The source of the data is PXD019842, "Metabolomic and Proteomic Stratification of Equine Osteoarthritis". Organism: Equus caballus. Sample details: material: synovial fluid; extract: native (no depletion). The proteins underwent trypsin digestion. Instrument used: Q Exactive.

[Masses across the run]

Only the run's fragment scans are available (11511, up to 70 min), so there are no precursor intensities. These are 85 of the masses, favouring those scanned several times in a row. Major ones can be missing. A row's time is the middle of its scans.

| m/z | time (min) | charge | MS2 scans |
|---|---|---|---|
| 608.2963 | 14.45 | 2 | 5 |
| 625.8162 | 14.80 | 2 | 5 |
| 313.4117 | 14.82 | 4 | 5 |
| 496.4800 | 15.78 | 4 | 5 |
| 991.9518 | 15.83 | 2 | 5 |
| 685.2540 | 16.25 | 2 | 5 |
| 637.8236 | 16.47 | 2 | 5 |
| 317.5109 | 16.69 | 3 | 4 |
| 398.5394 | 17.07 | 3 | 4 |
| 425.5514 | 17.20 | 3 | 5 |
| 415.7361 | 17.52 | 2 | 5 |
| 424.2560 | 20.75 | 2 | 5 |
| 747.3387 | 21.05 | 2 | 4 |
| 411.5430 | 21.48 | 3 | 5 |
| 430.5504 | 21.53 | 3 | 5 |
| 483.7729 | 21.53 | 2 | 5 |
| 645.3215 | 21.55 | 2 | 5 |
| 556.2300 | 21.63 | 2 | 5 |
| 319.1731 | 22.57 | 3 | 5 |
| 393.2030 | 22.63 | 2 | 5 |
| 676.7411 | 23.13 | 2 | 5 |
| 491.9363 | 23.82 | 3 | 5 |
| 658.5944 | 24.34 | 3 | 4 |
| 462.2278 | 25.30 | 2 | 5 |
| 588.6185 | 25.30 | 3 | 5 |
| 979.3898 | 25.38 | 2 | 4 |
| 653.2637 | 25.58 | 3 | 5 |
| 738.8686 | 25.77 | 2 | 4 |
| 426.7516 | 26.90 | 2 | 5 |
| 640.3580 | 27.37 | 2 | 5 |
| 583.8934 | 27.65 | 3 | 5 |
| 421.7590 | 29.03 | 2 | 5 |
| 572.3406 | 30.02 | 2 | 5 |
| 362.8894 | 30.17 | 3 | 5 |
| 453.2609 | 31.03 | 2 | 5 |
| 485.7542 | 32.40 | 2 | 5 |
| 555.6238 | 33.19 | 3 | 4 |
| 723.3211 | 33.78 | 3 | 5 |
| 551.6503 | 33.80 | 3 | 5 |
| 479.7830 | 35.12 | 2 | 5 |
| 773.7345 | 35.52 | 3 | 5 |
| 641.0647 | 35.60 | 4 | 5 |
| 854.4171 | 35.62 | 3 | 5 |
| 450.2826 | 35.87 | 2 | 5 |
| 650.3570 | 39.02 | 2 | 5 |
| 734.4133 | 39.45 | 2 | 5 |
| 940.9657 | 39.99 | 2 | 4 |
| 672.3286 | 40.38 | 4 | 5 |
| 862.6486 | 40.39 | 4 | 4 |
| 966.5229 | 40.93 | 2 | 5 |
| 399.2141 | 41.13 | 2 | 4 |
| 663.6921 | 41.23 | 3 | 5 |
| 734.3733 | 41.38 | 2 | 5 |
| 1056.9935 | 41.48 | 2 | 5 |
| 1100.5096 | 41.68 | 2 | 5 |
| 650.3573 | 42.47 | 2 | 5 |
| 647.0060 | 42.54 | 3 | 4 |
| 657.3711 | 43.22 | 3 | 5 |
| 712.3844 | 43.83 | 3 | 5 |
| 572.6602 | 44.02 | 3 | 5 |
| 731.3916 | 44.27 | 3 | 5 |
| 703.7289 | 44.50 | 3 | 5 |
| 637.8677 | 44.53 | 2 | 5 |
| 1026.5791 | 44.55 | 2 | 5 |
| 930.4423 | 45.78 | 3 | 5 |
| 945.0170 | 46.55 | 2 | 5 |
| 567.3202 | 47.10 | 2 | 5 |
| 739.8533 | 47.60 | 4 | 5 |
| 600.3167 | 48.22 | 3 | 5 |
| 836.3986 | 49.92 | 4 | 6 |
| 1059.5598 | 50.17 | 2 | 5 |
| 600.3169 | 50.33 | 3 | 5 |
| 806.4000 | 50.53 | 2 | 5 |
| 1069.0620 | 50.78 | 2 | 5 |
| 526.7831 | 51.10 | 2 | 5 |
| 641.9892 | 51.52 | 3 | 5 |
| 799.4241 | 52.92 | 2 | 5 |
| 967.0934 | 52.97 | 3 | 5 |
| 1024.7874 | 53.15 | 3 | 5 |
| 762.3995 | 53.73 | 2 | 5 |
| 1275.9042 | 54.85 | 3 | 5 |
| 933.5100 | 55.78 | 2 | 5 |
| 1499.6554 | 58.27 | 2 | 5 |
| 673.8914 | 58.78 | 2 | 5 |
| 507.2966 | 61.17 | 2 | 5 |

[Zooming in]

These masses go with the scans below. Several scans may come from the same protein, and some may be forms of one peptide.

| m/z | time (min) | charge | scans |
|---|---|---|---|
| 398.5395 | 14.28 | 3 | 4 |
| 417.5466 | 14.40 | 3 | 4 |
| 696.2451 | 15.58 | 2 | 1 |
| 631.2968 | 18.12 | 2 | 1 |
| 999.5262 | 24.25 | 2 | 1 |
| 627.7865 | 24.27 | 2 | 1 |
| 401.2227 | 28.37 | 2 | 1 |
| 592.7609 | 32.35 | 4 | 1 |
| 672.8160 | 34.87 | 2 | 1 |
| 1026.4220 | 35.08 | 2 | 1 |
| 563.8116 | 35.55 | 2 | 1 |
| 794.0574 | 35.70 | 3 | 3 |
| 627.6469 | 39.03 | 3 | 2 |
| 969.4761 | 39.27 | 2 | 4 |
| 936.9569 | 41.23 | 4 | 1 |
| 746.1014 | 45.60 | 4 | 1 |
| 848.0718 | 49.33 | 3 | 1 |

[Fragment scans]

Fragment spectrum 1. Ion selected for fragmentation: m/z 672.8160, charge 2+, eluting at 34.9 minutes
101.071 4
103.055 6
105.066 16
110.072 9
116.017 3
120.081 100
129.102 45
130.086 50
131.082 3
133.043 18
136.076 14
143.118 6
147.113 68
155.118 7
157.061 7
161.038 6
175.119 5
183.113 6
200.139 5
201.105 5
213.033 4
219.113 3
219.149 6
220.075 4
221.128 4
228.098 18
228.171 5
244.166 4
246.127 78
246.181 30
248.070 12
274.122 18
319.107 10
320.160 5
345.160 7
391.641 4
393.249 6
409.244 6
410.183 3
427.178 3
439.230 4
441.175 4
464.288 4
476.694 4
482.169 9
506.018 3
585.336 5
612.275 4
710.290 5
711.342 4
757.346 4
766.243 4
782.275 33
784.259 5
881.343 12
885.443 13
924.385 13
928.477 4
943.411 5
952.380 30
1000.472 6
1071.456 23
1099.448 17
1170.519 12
Assigned peaks: 147.113 is y1, 246.181 is y2, 393.249 is y3, 464.288 is y4, 1000.472 is y10, 274.122 is b2, 345.160 is b3, 482.169 is b4, 782.275 is b8, 881.343 is b9, 952.380 is b10, 1099.448 is b11, 129.102 is y1-H2O, 130.086 is y1-NH3, 228.171 is y2-H2O, 133.043 is a1, 246.127 is a2, 924.385 is a10, 1071.456 is a11, 219.113 is internal-AF, 120.081 is Imm-F
Top hit: C[Carbamidomethyl]LADGAGDVAFVK plus a sodium ion in place of a proton (+21.982 Da), site not determined
Reliability: high
Other possibilities: nothing close
Protein: Serotransferrin (TF, P27425)

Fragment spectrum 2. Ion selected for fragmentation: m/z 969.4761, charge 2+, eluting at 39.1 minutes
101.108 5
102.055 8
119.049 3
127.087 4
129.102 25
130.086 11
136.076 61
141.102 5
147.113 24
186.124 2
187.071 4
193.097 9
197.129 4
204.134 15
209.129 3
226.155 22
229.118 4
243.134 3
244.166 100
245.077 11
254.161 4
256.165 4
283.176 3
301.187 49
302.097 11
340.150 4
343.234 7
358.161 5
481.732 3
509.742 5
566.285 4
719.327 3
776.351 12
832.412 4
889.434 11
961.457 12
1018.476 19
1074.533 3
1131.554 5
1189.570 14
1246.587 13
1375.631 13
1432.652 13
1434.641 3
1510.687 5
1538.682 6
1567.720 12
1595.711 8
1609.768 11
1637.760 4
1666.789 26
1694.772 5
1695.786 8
Assigned peaks: 147.113 is y1, 244.166 is y2, 343.234 is y3, 254.161 is b2, 719.327 is b6, 832.412 is b7, 1018.476 is b8, 509.742 is b8 2+, 1131.554 is b9, 566.285 is b9 2+, 1246.587 is b10, 1375.631 is b11, 1432.652 is b12, 1595.711 is b13, 1694.772 is b14, 129.102 is y1-H2O, 130.086 is y1-NH3, 226.155 is y2-H2O, 1666.789 is y14-H2O, 1567.720 is a13, 187.071 is internal-EG, 197.129 is internal-VP, 229.118 is internal-LD, 245.077 is internal-DE, 302.097 is internal-DEG, 340.150 is internal-LDE-H2O, 358.161 is internal-LDE, 101.108 is Imm-K, 102.055 is Imm-E, 136.076 is Imm-Y, 1695.786 is b14 13C
Top hit: RPC[Carbamidomethyl]FSALE[Carbamidomethyl]LDEGYVPK
Reliability: low
Other possibilities: [Carbamidomethyl]-RPC[Carbamidomethyl]FSALELDEGYVPK (very low)
Protein: Albumin (ALB, P35747), if the peptide is right

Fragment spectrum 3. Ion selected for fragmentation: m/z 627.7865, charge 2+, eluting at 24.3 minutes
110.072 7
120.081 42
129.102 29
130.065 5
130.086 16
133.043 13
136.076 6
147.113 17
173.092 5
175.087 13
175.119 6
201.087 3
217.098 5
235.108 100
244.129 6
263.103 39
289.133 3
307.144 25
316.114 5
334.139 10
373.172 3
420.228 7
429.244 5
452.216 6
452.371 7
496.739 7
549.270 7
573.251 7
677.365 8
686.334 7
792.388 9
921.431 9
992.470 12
Assigned peaks: 147.113 is y1, 307.144 is y2, 420.228 is y3, 549.270 is y4, 677.365 is y5, 792.388 is y6, 921.431 is y7, 992.470 is y8, 496.739 is y8 2+, 263.103 is b2, 334.139 is b3, 129.102 is y1-H2O, 130.086 is y1-NH3, 289.133 is y2-H2O, 452.216 is y7-H2O 2+, 235.108 is a2, 173.092 is internal-AE-CO, 201.087 is internal-AE, 244.129 is internal-DK, 316.114 is internal-AED, 373.172 is internal-EDK, 120.081 is Imm-F, 133.043 is Imm-C(cam)
Top hit: DFAEDKEIC[Carbamidomethyl]K
Reliability: very high
Other possibilities: nothing close
Protein: Albumin (ALB, P35747)

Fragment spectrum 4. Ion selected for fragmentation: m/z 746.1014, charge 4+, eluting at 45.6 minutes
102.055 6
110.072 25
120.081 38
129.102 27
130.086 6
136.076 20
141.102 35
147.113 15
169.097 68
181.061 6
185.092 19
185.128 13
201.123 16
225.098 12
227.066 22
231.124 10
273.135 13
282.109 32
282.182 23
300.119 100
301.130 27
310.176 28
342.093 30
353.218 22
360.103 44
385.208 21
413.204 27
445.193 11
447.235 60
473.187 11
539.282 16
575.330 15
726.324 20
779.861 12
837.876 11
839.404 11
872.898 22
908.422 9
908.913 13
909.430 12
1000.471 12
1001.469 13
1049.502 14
Assigned peaks: 147.113 is y1, 310.176 is y2, 447.235 is y3, 575.330 is y4, 726.324 is y5, 839.404 is y6, 779.861 is y12 2+, 872.898 is y14 2+, 908.422 is y15 2+, 1000.471 is y17 2+, 360.103 is b3, 473.187 is b4, 129.102 is y1-H2O, 130.086 is y1-NH3, 227.066 is b2-H2O, 342.093 is b3-H2O, 102.055 is a1, 445.193 is a4, 141.102 is internal-PA-CO, 169.097 is internal-PA, 185.092 is internal-PS, 185.128 is internal-AL, 273.135 is internal-HY-CO, 282.109 is internal-PSD-H2O, 282.182 is internal-LPA, 300.119 is internal-PSD, 301.130 is internal-HY, 353.218 is internal-PALA, 413.204 is internal-DLPS, 539.282 is internal-PALAAD, 110.072 is Imm-H, 120.081 is Imm-F, 136.076 is Imm-Y
Top hit: EDDLPSDLPALAADFAEDKEIC[Trioxidation]KHYK
Reliability: low
Other possibilities: nothing close
Protein: Albumin (ALB, P35747), if the peptide is right

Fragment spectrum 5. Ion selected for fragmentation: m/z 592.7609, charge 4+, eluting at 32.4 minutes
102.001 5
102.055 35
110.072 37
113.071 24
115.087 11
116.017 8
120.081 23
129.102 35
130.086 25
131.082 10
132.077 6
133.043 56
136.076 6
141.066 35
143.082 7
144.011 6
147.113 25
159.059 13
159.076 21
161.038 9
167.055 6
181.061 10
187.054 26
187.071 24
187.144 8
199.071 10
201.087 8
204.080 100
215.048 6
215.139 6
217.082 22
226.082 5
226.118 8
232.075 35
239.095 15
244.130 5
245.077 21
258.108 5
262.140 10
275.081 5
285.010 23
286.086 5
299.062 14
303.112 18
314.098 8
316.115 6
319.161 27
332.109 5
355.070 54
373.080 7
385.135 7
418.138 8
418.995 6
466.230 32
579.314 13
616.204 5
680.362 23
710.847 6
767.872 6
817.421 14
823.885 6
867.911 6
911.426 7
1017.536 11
Assigned peaks: 147.113 is y1, 262.140 is y2, 319.161 is y3, 466.230 is y4, 579.314 is y5, 680.362 is y6, 817.421 is y7, 1017.536 is y9, 710.847 is y12 2+, 767.872 is y13 2+, 867.911 is y15 2+, 911.426 is y16 2+, 232.075 is b2, 303.112 is b3, 418.138 is b4, 129.102 is y1-H2O, 130.086 is y1-NH3, 244.130 is y2-H2O, 823.885 is y14-NH3 2+, 616.204 is b6-H2O, 133.043 is a1, 204.080 is a2, 115.087 is internal-AA-CO, 131.082 is internal-SA-CO, 141.066 is internal-SA-H2O, 143.082 is internal-AA, 159.076 is internal-SA, 187.071 is internal-AD, 187.144 is internal-TL-CO, 199.071 is internal-ES-H2O, 201.087 is internal-AE, 215.139 is internal-TL, 217.082 is internal-ES, 245.077 is internal-DE, 258.108 is internal-AAD, 275.081 is internal-NC[Carbamidomethyl], 314.098 is internal-DES-H2O, 316.115 is internal-ADE, 332.109 is internal-DES, 102.055 is Imm-E, 110.072 is Imm-H, 120.081 is Imm-F
Top hit: C[Carbamidomethyl]AADESAENC[Carbamidomethyl]DKSLHTLFGDK
Reliability: very high
Other possibilities: nothing close
Protein: Albumin (ALB, P35747)

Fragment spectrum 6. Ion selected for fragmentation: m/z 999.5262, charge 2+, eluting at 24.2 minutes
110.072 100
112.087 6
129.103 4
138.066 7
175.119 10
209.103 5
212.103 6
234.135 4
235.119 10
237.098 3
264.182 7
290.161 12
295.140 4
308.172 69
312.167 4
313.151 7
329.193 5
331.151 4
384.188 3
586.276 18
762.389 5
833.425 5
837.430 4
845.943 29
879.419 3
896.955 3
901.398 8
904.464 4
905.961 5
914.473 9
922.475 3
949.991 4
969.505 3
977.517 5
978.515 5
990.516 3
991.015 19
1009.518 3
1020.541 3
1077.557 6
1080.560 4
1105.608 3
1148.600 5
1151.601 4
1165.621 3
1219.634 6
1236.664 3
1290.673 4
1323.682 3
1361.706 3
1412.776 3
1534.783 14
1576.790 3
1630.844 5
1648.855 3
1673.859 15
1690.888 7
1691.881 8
Assigned peaks: 175.119 is y1, 329.193 is y3, 586.276 is y5, 1165.621 is y11, 1236.664 is y12, 1690.888 is y17, 845.943 is y17 2+, 914.473 is y18 2+, 949.991 is y19 2+, 308.172 is b3, 762.389 is b8, 833.425 is b9, 904.464 is b10, 1412.776 is b15, 312.167 is y3-NH3, 1020.541 is y9-NH3, 1077.557 is y10-NH3, 1148.600 is y11-NH3, 1219.634 is y12-NH3, 1290.673 is y13-NH3, 1361.706 is y14-NH3, 1576.790 is y16-NH3, 1673.859 is y17-NH3, 837.430 is y17-NH3 2+, 905.961 is y18-NH3 2+, 290.161 is b3-H2O, 990.516 is prec-H2O 2+, 991.015 is prec-NH3 2+, 209.103 is internal-AH, 212.103 is internal-PN, 235.119 is internal-HP, 295.140 is internal-PNT-H2O, 313.151 is internal-PNT, 384.188 is internal-PNTA, 110.072 is Imm-H, 112.087 is Imm-R-NH3, 1691.881 is y17 13C
Top hit: VAHPNTAAAAGPVVRPC[Carbamidomethyl]PGR
Reliability: high
Other possibilities: nothing close
Protein: Alpha-2-HS-glycoprotein (AHSG, A0A5F5Q0V8)

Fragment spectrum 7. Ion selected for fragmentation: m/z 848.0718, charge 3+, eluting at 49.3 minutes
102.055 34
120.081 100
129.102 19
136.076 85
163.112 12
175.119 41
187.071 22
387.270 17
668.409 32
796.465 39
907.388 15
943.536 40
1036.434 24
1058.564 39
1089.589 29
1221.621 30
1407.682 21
Assigned peaks: 175.119 is y1, 387.270 is y3, 668.409 is y6, 796.465 is y7, 943.536 is y8, 1058.564 is y9, 1221.621 is y10, 1407.682 is y12, 907.388 is b7, 1036.434 is b8, 187.071 is internal-GE, 102.055 is Imm-E, 120.081 is Imm-F, 136.076 is Imm-Y
Top hit: KNC[Carbamidomethyl]DLFEEVGEYDFQN[Ammonia-loss]ALIVR
Reliability: moderate
Other possibilities: nothing close
Protein: Albumin (ALB, P35747), if the peptide is right

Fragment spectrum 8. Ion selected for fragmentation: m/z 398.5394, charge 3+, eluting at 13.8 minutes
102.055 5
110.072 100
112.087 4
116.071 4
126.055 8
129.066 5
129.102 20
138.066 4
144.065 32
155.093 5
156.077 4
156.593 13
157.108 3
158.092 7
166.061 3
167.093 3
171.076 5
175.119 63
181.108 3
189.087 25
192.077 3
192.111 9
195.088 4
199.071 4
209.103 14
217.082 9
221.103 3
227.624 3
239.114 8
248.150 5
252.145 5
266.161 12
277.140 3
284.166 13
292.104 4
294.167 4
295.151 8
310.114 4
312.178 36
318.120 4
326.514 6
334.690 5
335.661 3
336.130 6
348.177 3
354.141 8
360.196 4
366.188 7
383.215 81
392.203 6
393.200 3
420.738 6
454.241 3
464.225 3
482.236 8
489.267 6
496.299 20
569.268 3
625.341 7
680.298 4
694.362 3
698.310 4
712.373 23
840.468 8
Assigned peaks: 175.119 is y1, 312.178 is y2, 156.593 is y2 2+, 383.215 is y3, 192.111 is y3 2+, 496.299 is y4, 625.341 is y5, 712.373 is y6, 840.468 is y7, 420.738 is y7 2+, 489.267 is y8 2+, 326.514 is y8 3+, 360.196 is y9 3+, 217.082 is b2, 354.141 is b3, 482.236 is b4, 569.268 is b5, 698.310 is b6, 157.108 is y1-H2O, 158.092 is y1-NH3, 294.167 is y2-H2O, 295.151 is y2-NH3, 366.188 is y3-NH3, 694.362 is y6-H2O, 348.177 is y6-NH3 2+, 199.071 is b2-H2O, 336.130 is b3-H2O, 464.225 is b4-H2O, 680.298 is b6-H2O, 189.087 is a2, 454.241 is a4, 181.108 is internal-AH-CO, 209.103 is internal-AH, 221.103 is internal-TH-H2O, 239.114 is internal-TH, 266.161 is internal-HK, 102.055 is Imm-E, 110.072 is Imm-H, 112.087 is Imm-R-NH3
Top hit: DTHKSEIAHR
Reliability: very high
Other possibilities: nothing close
Protein: Albumin (ALB, P35747)

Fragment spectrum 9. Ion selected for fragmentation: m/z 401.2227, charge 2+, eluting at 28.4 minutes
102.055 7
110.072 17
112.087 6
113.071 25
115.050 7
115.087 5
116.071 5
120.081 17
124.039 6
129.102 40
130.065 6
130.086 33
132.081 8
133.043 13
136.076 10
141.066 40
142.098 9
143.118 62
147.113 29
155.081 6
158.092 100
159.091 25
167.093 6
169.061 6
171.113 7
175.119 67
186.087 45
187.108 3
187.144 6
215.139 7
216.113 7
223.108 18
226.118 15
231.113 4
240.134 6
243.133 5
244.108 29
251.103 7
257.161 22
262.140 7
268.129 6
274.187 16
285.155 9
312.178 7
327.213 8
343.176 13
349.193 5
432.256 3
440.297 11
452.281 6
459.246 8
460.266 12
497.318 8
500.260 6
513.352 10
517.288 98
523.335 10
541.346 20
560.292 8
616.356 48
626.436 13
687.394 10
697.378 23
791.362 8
Assigned peaks: 175.119 is y1, 274.187 is y2, 460.266 is y3, 517.288 is y4, 616.356 is y5, 687.394 is y6, 186.087 is b2, 285.155 is b3, 500.260 is y4-NH3, 169.061 is b2-NH3, 268.129 is b3-NH3, 158.092 is a2, 257.161 is a3, 143.118 is internal-AV-CO, 171.113 is internal-AV, 216.113 is internal-GW-CO, 244.108 is internal-GW, 343.176 is internal-VGW, 112.087 is Imm-R-NH3, 159.091 is Imm-W
Top hit: NAVGWVR
Reliability: very high
Other possibilities: nothing close
Protein: Ig-like domain-containing protein (A0A3Q2HY39)

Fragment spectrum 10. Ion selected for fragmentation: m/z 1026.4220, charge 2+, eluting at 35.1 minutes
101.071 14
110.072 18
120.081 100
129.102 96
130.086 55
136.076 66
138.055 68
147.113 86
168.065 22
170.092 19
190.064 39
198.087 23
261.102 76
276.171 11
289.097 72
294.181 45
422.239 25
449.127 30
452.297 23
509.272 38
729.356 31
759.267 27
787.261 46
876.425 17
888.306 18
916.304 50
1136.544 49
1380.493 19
Assigned peaks: 147.113 is y1, 294.181 is y2, 422.239 is y4, 509.272 is y5, 729.356 is y7, 876.425 is y8, 1136.544 is y10, 289.097 is b2, 449.127 is b3, 787.261 is b6, 916.304 is b7, 129.102 is y1-H2O, 130.086 is y1-NH3, 276.171 is y2-H2O, 190.064 is a1, 261.102 is a2, 759.267 is a6, 888.306 is a7, 110.072 is Imm-H, 120.081 is Imm-F, 136.076 is Imm-Y
Top hit: [Carbamidomethyl]-C[Carbamidomethyl]AC[Carbamidomethyl]SNHEPYFGYSGAFK
Reliability: moderate
Other possibilities: nothing close
Protein: Serotransferrin (TF, P27425), if the peptide is right

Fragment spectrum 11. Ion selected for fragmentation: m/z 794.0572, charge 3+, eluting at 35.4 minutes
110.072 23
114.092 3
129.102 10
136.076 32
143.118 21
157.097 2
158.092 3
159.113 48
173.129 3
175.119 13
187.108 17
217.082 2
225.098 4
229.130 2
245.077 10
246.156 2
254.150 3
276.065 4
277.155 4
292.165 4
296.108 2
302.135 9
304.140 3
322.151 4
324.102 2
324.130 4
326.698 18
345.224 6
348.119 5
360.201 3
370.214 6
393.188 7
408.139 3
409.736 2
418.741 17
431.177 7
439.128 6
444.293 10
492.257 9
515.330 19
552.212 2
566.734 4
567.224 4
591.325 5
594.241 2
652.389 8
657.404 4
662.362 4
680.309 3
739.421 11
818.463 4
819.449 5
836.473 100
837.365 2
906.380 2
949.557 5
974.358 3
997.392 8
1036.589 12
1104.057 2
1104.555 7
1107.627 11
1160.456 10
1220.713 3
Assigned peaks: 175.119 is y1, 246.156 is y2, 345.224 is y3, 444.293 is y4, 515.330 is y5, 652.389 is y6, 326.698 is y6 2+, 739.421 is y7, 370.214 is y7 2+, 836.473 is y8, 418.741 is y8 2+, 949.557 is y9, 1036.589 is y10, 1107.627 is y11, 1220.713 is y12, 187.108 is b2, 302.135 is b3, 431.177 is b4, 594.241 is b5, 837.365 is b7, 997.392 is b8, 1160.456 is b9, 158.092 is y1-NH3, 229.130 is y2-NH3, 818.463 is y8-H2O, 819.449 is y8-NH3, 409.736 is y8-H2O 2+, 159.113 is a2, 217.082 is internal-DE-CO, 225.098 is internal-SH, 245.077 is internal-DE, 276.065 is internal-DC[Carbamidomethyl], 277.155 is internal-YL, 292.165 is internal-YK, 296.108 is internal-C[Carbamidomethyl]Y-CO, 304.140 is internal-PSH-H2O, 322.151 is internal-PSH, 324.102 is internal-C[Carbamidomethyl]Y, 393.188 is internal-PSHA, 408.139 is internal-DEY, 439.128 is internal-DC[Carbamidomethyl]Y, 492.257 is internal-PSHAV, 552.212 is internal-DC[Carbamidomethyl]YL, 567.224 is internal-YKDC[Carbamidomethyl], 591.325 is internal-PSHAVV, 110.072 is Imm-H, 136.076 is Imm-Y
Top hit: SVDEYKDC[Carbamidomethyl]YLASIPSHAVVAR
Reliability: very high
Other possibilities: nothing close
Protein: Serotransferrin (TF, P27425)

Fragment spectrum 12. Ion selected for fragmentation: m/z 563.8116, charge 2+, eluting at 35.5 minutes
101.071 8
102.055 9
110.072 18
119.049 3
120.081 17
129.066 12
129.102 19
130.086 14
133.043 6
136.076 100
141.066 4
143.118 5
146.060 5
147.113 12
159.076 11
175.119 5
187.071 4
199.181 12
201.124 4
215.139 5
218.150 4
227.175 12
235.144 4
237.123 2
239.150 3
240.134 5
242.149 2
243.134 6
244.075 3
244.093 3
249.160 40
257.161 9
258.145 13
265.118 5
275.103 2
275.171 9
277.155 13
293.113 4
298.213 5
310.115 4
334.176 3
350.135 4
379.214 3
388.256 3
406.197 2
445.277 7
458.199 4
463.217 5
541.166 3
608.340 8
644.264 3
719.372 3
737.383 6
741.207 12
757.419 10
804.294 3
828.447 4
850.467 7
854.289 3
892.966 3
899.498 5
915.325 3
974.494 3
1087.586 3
Assigned peaks: 147.113 is y1, 275.171 is y2, 388.256 is y3, 445.277 is y4, 608.340 is y5, 737.383 is y6, 850.467 is y7, 277.155 is b2, 129.102 is y1-H2O, 130.086 is y1-NH3, 257.161 is y2-H2O, 258.145 is y2-NH3, 719.372 is y6-H2O, 249.160 is a2, 215.139 is internal-LE-CO, 242.149 is internal-IQ, 243.134 is internal-LE, 265.118 is internal-EY-CO, 275.103 is internal-EY-H2O, 293.113 is internal-EY, 334.176 is internal-YGI, 350.135 is internal-EYG, 406.197 is internal-YLE, 463.217 is internal-LEYG, 101.071 is Imm-Q, 102.055 is Imm-E, 136.076 is Imm-Y
Top hit: LYLEYGIQK
Reliability: very high
Other possibilities: nothing close
Protein: Interleukin-1 receptor accessory protein (IL1RAP, F7AWQ9)

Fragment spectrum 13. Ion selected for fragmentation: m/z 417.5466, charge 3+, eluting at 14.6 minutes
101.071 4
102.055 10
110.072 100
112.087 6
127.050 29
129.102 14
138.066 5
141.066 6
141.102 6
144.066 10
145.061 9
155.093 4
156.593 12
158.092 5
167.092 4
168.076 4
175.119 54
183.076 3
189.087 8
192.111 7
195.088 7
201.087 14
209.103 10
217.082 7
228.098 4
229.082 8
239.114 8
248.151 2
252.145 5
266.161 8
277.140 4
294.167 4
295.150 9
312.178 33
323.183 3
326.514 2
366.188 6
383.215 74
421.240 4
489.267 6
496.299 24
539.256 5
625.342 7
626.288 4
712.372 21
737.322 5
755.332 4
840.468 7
Compared with scan 8, the neutral mass is about 57.02 Da heavier. Recurring here: that scan's y3, y3 2+, y4, y5, y6, y7, y8 2+ and y8 3+. Shifted by that mass: that scan's b4 to 539.256, b5 to 626.288, b6 to 755.332.
Assigned peaks: 175.119 is y1, 312.178 is y2, 156.593 is y2 2+, 383.215 is y3, 192.111 is y3 2+, 496.299 is y4, 625.342 is y5, 712.372 is y6, 840.468 is y7, 489.267 is y8 2+, 326.514 is y8 3+, 539.256 is b4, 626.288 is b5, 755.332 is b6, 158.092 is y1-NH3, 294.167 is y2-H2O, 295.150 is y2-NH3, 366.188 is y3-NH3, 737.322 is b6-H2O, 145.061 is a1, 189.087 is internal-SE-CO, 209.103 is internal-AH, 217.082 is internal-SE, 239.114 is internal-TH, 266.161 is internal-HK, 102.055 is Imm-E, 110.072 is Imm-H, 112.087 is Imm-R-NH3
Top hit: [Carbamidomethyl]-DTHKSEIAHR
Reliability: moderate
Other possibilities: DTH[Carbamidomethyl]KSEIAHR (very low)
Protein: Albumin (ALB, P35747), if the peptide is right

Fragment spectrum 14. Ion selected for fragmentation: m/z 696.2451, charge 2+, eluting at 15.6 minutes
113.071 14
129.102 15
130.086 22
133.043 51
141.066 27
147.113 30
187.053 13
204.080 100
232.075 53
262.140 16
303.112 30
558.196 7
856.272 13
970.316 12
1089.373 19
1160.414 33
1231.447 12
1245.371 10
Relative to scan 5, the neutral mass is about 976.54 Da lighter. The peaks in common include that scan's b2, b3, y1 and y2.
Assigned peaks: 147.113 is y1, 262.140 is y2, 1089.373 is y9, 1160.414 is y10, 1231.447 is y11, 232.075 is b2, 303.112 is b3, 856.272 is b8, 970.316 is b9, 1245.371 is b11, 129.102 is y1-H2O, 130.086 is y1-NH3, 133.043 is a1, 204.080 is a2
Top hit: C[Carbamidomethyl]AADESAENC[Carbamidomethyl]DK, carrying a sodium ion in place of a proton (+21.982 Da) at an undetermined site
Reliability: high
Other possibilities: nothing close
Protein: Albumin (ALB, P35747)

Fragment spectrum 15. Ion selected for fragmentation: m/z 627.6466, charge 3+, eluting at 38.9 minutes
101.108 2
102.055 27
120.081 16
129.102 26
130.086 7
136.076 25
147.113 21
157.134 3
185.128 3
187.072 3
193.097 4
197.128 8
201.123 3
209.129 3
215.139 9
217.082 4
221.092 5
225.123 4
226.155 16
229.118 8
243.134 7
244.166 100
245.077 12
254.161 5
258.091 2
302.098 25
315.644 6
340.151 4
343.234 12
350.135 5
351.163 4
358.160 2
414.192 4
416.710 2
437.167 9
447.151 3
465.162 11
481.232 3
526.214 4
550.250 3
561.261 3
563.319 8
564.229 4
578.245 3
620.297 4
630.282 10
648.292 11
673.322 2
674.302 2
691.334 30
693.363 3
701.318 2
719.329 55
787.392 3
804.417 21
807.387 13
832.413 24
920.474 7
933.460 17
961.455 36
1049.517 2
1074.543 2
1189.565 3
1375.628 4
Assigned peaks: 147.113 is y1, 244.166 is y2, 343.234 is y3, 563.319 is y5, 807.387 is y7, 920.474 is y8, 1049.517 is y9, 254.161 is b2, 414.192 is b3, 561.261 is b4, 648.292 is b5, 719.329 is b6, 832.413 is b7, 416.710 is b7 2+, 961.455 is b8, 481.232 is b8 2+, 1074.543 is b9, 1189.565 is b10, 1375.628 is b12, 129.102 is y1-H2O, 130.086 is y1-NH3, 226.155 is y2-H2O, 630.282 is b5-H2O, 315.644 is b5-H2O 2+, 701.318 is b6-H2O, 351.163 is b6-H2O 2+, 620.297 is a5, 691.334 is a6, 804.417 is a7, 933.460 is a8, 157.134 is internal-AL-CO, 185.128 is internal-AL, 187.072 is internal-EG, 193.097 is internal-GY-CO, 197.128 is internal-VP, 201.123 is internal-LD-CO, 215.139 is internal-LE-CO, 217.082 is internal-DE-CO, 221.092 is internal-GY, 225.123 is internal-LE-H2O, 229.118 is internal-LD, 243.134 is internal-LE, 245.077 is internal-DE, 258.091 is internal-PC[Carbamidomethyl], 302.098 is internal-DEG, 340.151 is internal-ELD-H2O, 350.135 is internal-EGY, 358.160 is internal-ELD, 465.162 is internal-DEGY, 101.108 is Imm-K, 102.055 is Imm-E, 120.081 is Imm-F, 136.076 is Imm-Y
Top hit: RPC[Carbamidomethyl]FSALELDEGYVPK
Reliability: very high
Other possibilities: nothing close
Protein: Albumin (ALB, P35747)

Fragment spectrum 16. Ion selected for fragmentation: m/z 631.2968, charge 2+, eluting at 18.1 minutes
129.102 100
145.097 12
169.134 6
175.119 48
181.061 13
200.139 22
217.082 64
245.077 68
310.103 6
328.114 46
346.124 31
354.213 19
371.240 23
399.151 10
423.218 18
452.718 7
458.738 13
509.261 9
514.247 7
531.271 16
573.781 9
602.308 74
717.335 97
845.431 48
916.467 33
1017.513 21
Assigned peaks: 175.119 is y1, 371.240 is y3, 531.271 is y4, 602.308 is y5, 717.335 is y6, 845.431 is y7, 423.218 is y7 2+, 916.467 is y8, 458.738 is y8 2+, 1017.513 is y9, 509.261 is y9 2+, 573.781 is y10 2+, 245.077 is b2, 346.124 is b3, 354.213 is y3-NH3, 514.247 is y4-NH3, 328.114 is b3-H2O, 399.151 is b4-H2O, 217.082 is a2, 200.139 is internal-AK
Top hit: DETAKDAC[Carbamidomethyl]PVR
Reliability: very high
Other possibilities: nothing close
Protein: Family with sequence similarity 185 member A (FAM185A, A0A9L0SYA9)

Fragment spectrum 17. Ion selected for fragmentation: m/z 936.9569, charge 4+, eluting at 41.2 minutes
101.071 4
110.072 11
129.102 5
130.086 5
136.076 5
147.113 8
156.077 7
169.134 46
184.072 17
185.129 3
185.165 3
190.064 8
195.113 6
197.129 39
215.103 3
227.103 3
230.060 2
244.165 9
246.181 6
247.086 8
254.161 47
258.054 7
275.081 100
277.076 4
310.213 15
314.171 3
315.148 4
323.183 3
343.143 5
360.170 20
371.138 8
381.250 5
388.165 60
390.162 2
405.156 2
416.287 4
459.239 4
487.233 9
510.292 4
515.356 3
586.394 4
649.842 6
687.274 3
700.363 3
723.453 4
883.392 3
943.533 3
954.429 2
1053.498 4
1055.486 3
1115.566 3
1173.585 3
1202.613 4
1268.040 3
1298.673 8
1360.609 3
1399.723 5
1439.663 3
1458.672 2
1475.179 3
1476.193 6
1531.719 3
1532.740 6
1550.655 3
Assigned peaks: 147.113 is y1, 246.181 is y2, 416.287 is y4, 515.356 is y5, 586.394 is y6, 723.453 is y7, 943.533 is y9, 1298.673 is y12, 649.842 is y12 2+, 1399.723 is y13, 700.363 is y13 2+, 1439.663 is y26 2+, 1475.179 is y27 2+, 1531.719 is y28 2+, 275.081 is b2, 388.165 is b3, 487.233 is b4, 129.102 is y1-H2O, 130.086 is y1-NH3, 190.064 is a1, 247.086 is a2, 360.170 is a3, 459.239 is a4, 169.134 is internal-VP-CO, 185.129 is internal-LA, 197.129 is internal-VP, 215.103 is internal-VD, 227.103 is internal-PE, 254.161 is internal-RP, 310.213 is internal-LVP, 314.171 is internal-LAE, 381.250 is internal-PVLA, 510.292 is internal-PVLAE, 110.072 is Imm-H, 136.076 is Imm-Y
Top hit: [Carbamidomethyl]-C[Carbamidomethyl]GLVPVLAENYETRPGSAC[Carbamidomethyl]VDTPEEGYHAVAVVK
Reliability: very low
Other possibilities: nothing close
Protein: a variant or close relative of Serotransferrin (TF, P27425), if the peptide is right

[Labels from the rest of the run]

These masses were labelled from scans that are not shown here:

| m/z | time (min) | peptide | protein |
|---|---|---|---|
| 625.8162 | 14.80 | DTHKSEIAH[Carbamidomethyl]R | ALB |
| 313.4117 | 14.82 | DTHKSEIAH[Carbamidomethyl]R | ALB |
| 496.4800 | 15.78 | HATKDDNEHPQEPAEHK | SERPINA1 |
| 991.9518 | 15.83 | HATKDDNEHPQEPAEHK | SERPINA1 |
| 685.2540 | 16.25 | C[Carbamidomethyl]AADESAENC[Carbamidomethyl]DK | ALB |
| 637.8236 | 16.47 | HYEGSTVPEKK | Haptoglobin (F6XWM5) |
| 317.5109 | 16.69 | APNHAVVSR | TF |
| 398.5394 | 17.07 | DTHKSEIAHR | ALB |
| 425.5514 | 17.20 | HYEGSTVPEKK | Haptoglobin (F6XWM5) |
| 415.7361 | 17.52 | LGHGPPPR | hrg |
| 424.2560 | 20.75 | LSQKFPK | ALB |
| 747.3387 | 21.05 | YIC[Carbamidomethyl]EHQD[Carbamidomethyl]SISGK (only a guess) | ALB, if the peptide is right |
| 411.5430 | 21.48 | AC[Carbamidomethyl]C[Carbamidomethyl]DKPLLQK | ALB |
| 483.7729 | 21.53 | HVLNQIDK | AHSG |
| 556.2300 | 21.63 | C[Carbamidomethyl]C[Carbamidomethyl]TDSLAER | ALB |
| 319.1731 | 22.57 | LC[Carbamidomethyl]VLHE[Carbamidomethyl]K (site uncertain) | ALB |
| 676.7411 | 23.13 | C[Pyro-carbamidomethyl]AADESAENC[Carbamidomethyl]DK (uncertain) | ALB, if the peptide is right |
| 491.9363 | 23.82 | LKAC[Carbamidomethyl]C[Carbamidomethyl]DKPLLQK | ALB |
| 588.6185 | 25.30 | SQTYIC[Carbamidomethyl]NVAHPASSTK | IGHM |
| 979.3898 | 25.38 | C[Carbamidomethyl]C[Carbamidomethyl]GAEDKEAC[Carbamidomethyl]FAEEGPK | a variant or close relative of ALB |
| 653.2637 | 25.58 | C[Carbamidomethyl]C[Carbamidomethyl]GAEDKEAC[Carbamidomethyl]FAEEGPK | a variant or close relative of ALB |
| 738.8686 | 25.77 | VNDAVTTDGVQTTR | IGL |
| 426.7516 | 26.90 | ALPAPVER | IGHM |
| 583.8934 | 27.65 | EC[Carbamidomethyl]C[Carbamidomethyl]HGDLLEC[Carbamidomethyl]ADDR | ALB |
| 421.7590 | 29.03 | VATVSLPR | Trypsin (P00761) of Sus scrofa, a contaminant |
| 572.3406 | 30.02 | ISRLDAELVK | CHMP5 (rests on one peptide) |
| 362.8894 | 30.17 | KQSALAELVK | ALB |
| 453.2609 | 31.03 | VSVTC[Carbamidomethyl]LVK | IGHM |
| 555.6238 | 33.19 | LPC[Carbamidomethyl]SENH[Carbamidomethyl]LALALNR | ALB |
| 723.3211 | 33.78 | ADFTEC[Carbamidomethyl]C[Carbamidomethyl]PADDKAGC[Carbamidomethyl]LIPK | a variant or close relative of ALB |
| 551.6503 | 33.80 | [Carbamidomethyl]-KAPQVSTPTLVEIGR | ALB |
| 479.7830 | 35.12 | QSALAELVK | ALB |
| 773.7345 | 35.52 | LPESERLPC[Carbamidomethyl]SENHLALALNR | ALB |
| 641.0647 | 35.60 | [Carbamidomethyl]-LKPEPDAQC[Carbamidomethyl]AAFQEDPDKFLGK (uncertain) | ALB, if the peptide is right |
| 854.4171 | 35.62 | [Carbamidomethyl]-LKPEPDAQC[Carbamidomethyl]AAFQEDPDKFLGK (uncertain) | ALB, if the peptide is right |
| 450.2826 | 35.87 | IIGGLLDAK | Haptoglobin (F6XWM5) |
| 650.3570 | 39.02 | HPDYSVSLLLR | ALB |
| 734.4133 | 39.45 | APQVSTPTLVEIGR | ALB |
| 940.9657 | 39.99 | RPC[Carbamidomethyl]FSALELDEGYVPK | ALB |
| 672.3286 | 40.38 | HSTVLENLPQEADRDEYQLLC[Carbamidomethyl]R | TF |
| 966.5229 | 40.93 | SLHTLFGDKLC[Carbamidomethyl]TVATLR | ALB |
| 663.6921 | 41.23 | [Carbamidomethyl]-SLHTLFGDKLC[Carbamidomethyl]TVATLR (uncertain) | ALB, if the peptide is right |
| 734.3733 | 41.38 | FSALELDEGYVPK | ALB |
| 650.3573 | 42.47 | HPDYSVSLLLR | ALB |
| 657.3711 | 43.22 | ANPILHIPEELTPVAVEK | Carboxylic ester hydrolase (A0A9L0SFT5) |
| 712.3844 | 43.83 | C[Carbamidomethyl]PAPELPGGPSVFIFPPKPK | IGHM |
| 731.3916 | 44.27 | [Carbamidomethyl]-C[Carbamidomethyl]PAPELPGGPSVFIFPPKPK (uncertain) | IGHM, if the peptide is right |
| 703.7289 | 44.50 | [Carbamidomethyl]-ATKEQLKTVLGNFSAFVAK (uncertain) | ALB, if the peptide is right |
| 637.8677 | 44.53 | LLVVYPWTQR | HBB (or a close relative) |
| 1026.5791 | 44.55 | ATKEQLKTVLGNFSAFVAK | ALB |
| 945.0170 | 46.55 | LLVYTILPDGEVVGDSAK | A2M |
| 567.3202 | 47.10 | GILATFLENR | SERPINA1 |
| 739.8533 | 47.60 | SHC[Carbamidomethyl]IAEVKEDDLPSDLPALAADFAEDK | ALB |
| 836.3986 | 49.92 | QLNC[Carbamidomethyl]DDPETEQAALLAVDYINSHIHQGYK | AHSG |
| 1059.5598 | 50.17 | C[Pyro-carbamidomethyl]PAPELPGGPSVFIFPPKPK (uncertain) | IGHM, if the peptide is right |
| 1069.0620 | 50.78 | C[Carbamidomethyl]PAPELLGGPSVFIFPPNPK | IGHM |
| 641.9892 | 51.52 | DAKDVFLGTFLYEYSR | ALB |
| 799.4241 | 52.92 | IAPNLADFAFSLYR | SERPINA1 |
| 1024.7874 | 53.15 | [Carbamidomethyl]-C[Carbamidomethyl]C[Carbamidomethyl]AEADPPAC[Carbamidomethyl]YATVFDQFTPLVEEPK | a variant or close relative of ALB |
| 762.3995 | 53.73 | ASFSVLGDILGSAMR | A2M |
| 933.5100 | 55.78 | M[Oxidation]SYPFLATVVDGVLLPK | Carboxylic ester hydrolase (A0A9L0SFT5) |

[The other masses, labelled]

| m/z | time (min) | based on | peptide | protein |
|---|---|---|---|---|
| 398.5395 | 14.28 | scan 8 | DTHKSEIAHR | ALB |
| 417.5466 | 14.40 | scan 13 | [Carbamidomethyl]-DTHKSEIAHR (uncertain) | ALB, if the peptide is right |
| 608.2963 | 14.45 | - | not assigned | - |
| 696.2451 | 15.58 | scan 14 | C[Carbamidomethyl]AADESAENC[Carbamidomethyl]DK with a sodium ion in place of a proton (+21.982 Da); the site is not settled | ALB |
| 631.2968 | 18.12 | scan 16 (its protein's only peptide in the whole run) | DETAKDAC[Carbamidomethyl]PVR | FAM185A (rests on one peptide) |
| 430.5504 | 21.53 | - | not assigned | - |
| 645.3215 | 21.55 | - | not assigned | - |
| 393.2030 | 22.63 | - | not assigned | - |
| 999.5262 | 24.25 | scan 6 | VAHPNTAAAAGPVVRPC[Carbamidomethyl]PGR | AHSG |
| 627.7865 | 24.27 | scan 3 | DFAEDKEIC[Carbamidomethyl]K | ALB |
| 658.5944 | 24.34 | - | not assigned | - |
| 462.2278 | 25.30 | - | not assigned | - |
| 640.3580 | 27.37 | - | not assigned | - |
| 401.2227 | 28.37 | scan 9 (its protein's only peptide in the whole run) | NAVGWVR | Ig-like domain-containing protein (A0A3Q2HY39) (rests on one peptide) |
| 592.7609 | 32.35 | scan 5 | C[Carbamidomethyl]AADESAENC[Carbamidomethyl]DKSLHTLFGDK | ALB |
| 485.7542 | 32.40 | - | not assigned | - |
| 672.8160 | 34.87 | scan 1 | C[Carbamidomethyl]LADGAGDVAFVK and a sodium ion in place of a proton (+21.982 Da), position not fixed by the fragments | TF |
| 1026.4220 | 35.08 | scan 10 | [Carbamidomethyl]-C[Carbamidomethyl]AC[Carbamidomethyl]SNHEPYFGYSGAFK (uncertain) | TF, if the peptide is right |
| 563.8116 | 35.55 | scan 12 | LYLEYGIQK | IL1RAP |
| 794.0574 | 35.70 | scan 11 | SVDEYKDC[Carbamidomethyl]YLASIPSHAVVAR | TF |
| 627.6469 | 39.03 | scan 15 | RPC[Carbamidomethyl]FSALELDEGYVPK | ALB |
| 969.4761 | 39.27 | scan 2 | RPC[Carbamidomethyl]FSALE[Carbamidomethyl]LDEGYVPK (uncertain) | ALB, if the peptide is right |
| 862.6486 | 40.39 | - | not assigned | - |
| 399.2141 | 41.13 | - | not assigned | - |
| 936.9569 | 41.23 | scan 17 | [Carbamidomethyl]-C[Carbamidomethyl]GLVPVLAENYETRPGSAC[Carbamidomethyl]VDTPEEGYHAVAVVK (only a guess) | a variant or close relative of TF, if the peptide is right |
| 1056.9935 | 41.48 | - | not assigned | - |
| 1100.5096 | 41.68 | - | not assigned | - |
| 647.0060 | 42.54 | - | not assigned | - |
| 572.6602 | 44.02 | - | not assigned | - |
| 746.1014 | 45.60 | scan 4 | EDDLPSDLPALAADFAEDKEIC[Trioxidation]KHYK (only a guess) | ALB, if the peptide is right |
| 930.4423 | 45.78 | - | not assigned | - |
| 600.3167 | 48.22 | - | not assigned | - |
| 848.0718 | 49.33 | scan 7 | KNC[Carbamidomethyl]DLFEEVGEYDFQN[Ammonia-loss]ALIVR (uncertain) | ALB, if the peptide is right |
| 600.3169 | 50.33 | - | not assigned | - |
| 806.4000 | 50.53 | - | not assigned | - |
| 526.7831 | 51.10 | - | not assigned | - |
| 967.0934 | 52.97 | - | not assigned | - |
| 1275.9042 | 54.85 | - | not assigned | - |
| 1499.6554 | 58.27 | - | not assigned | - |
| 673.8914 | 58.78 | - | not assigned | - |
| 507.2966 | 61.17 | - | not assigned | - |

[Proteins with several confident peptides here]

- Scans 1 and 11: 2 peptides of Serotransferrin (TF, P27425). These scans cover residues 215-227 and 255-275 of its 706 residues. Scans 10 and 17 may belong here too.
- Scans 3, 5, 8, 14 and 15: 5 peptides of Albumin (ALB, P35747). These scans cover residues 25-34, 77-97, 331-340 and 508-523 of its 607 residues. Scans 2, 4, 7 and 13 may belong here too.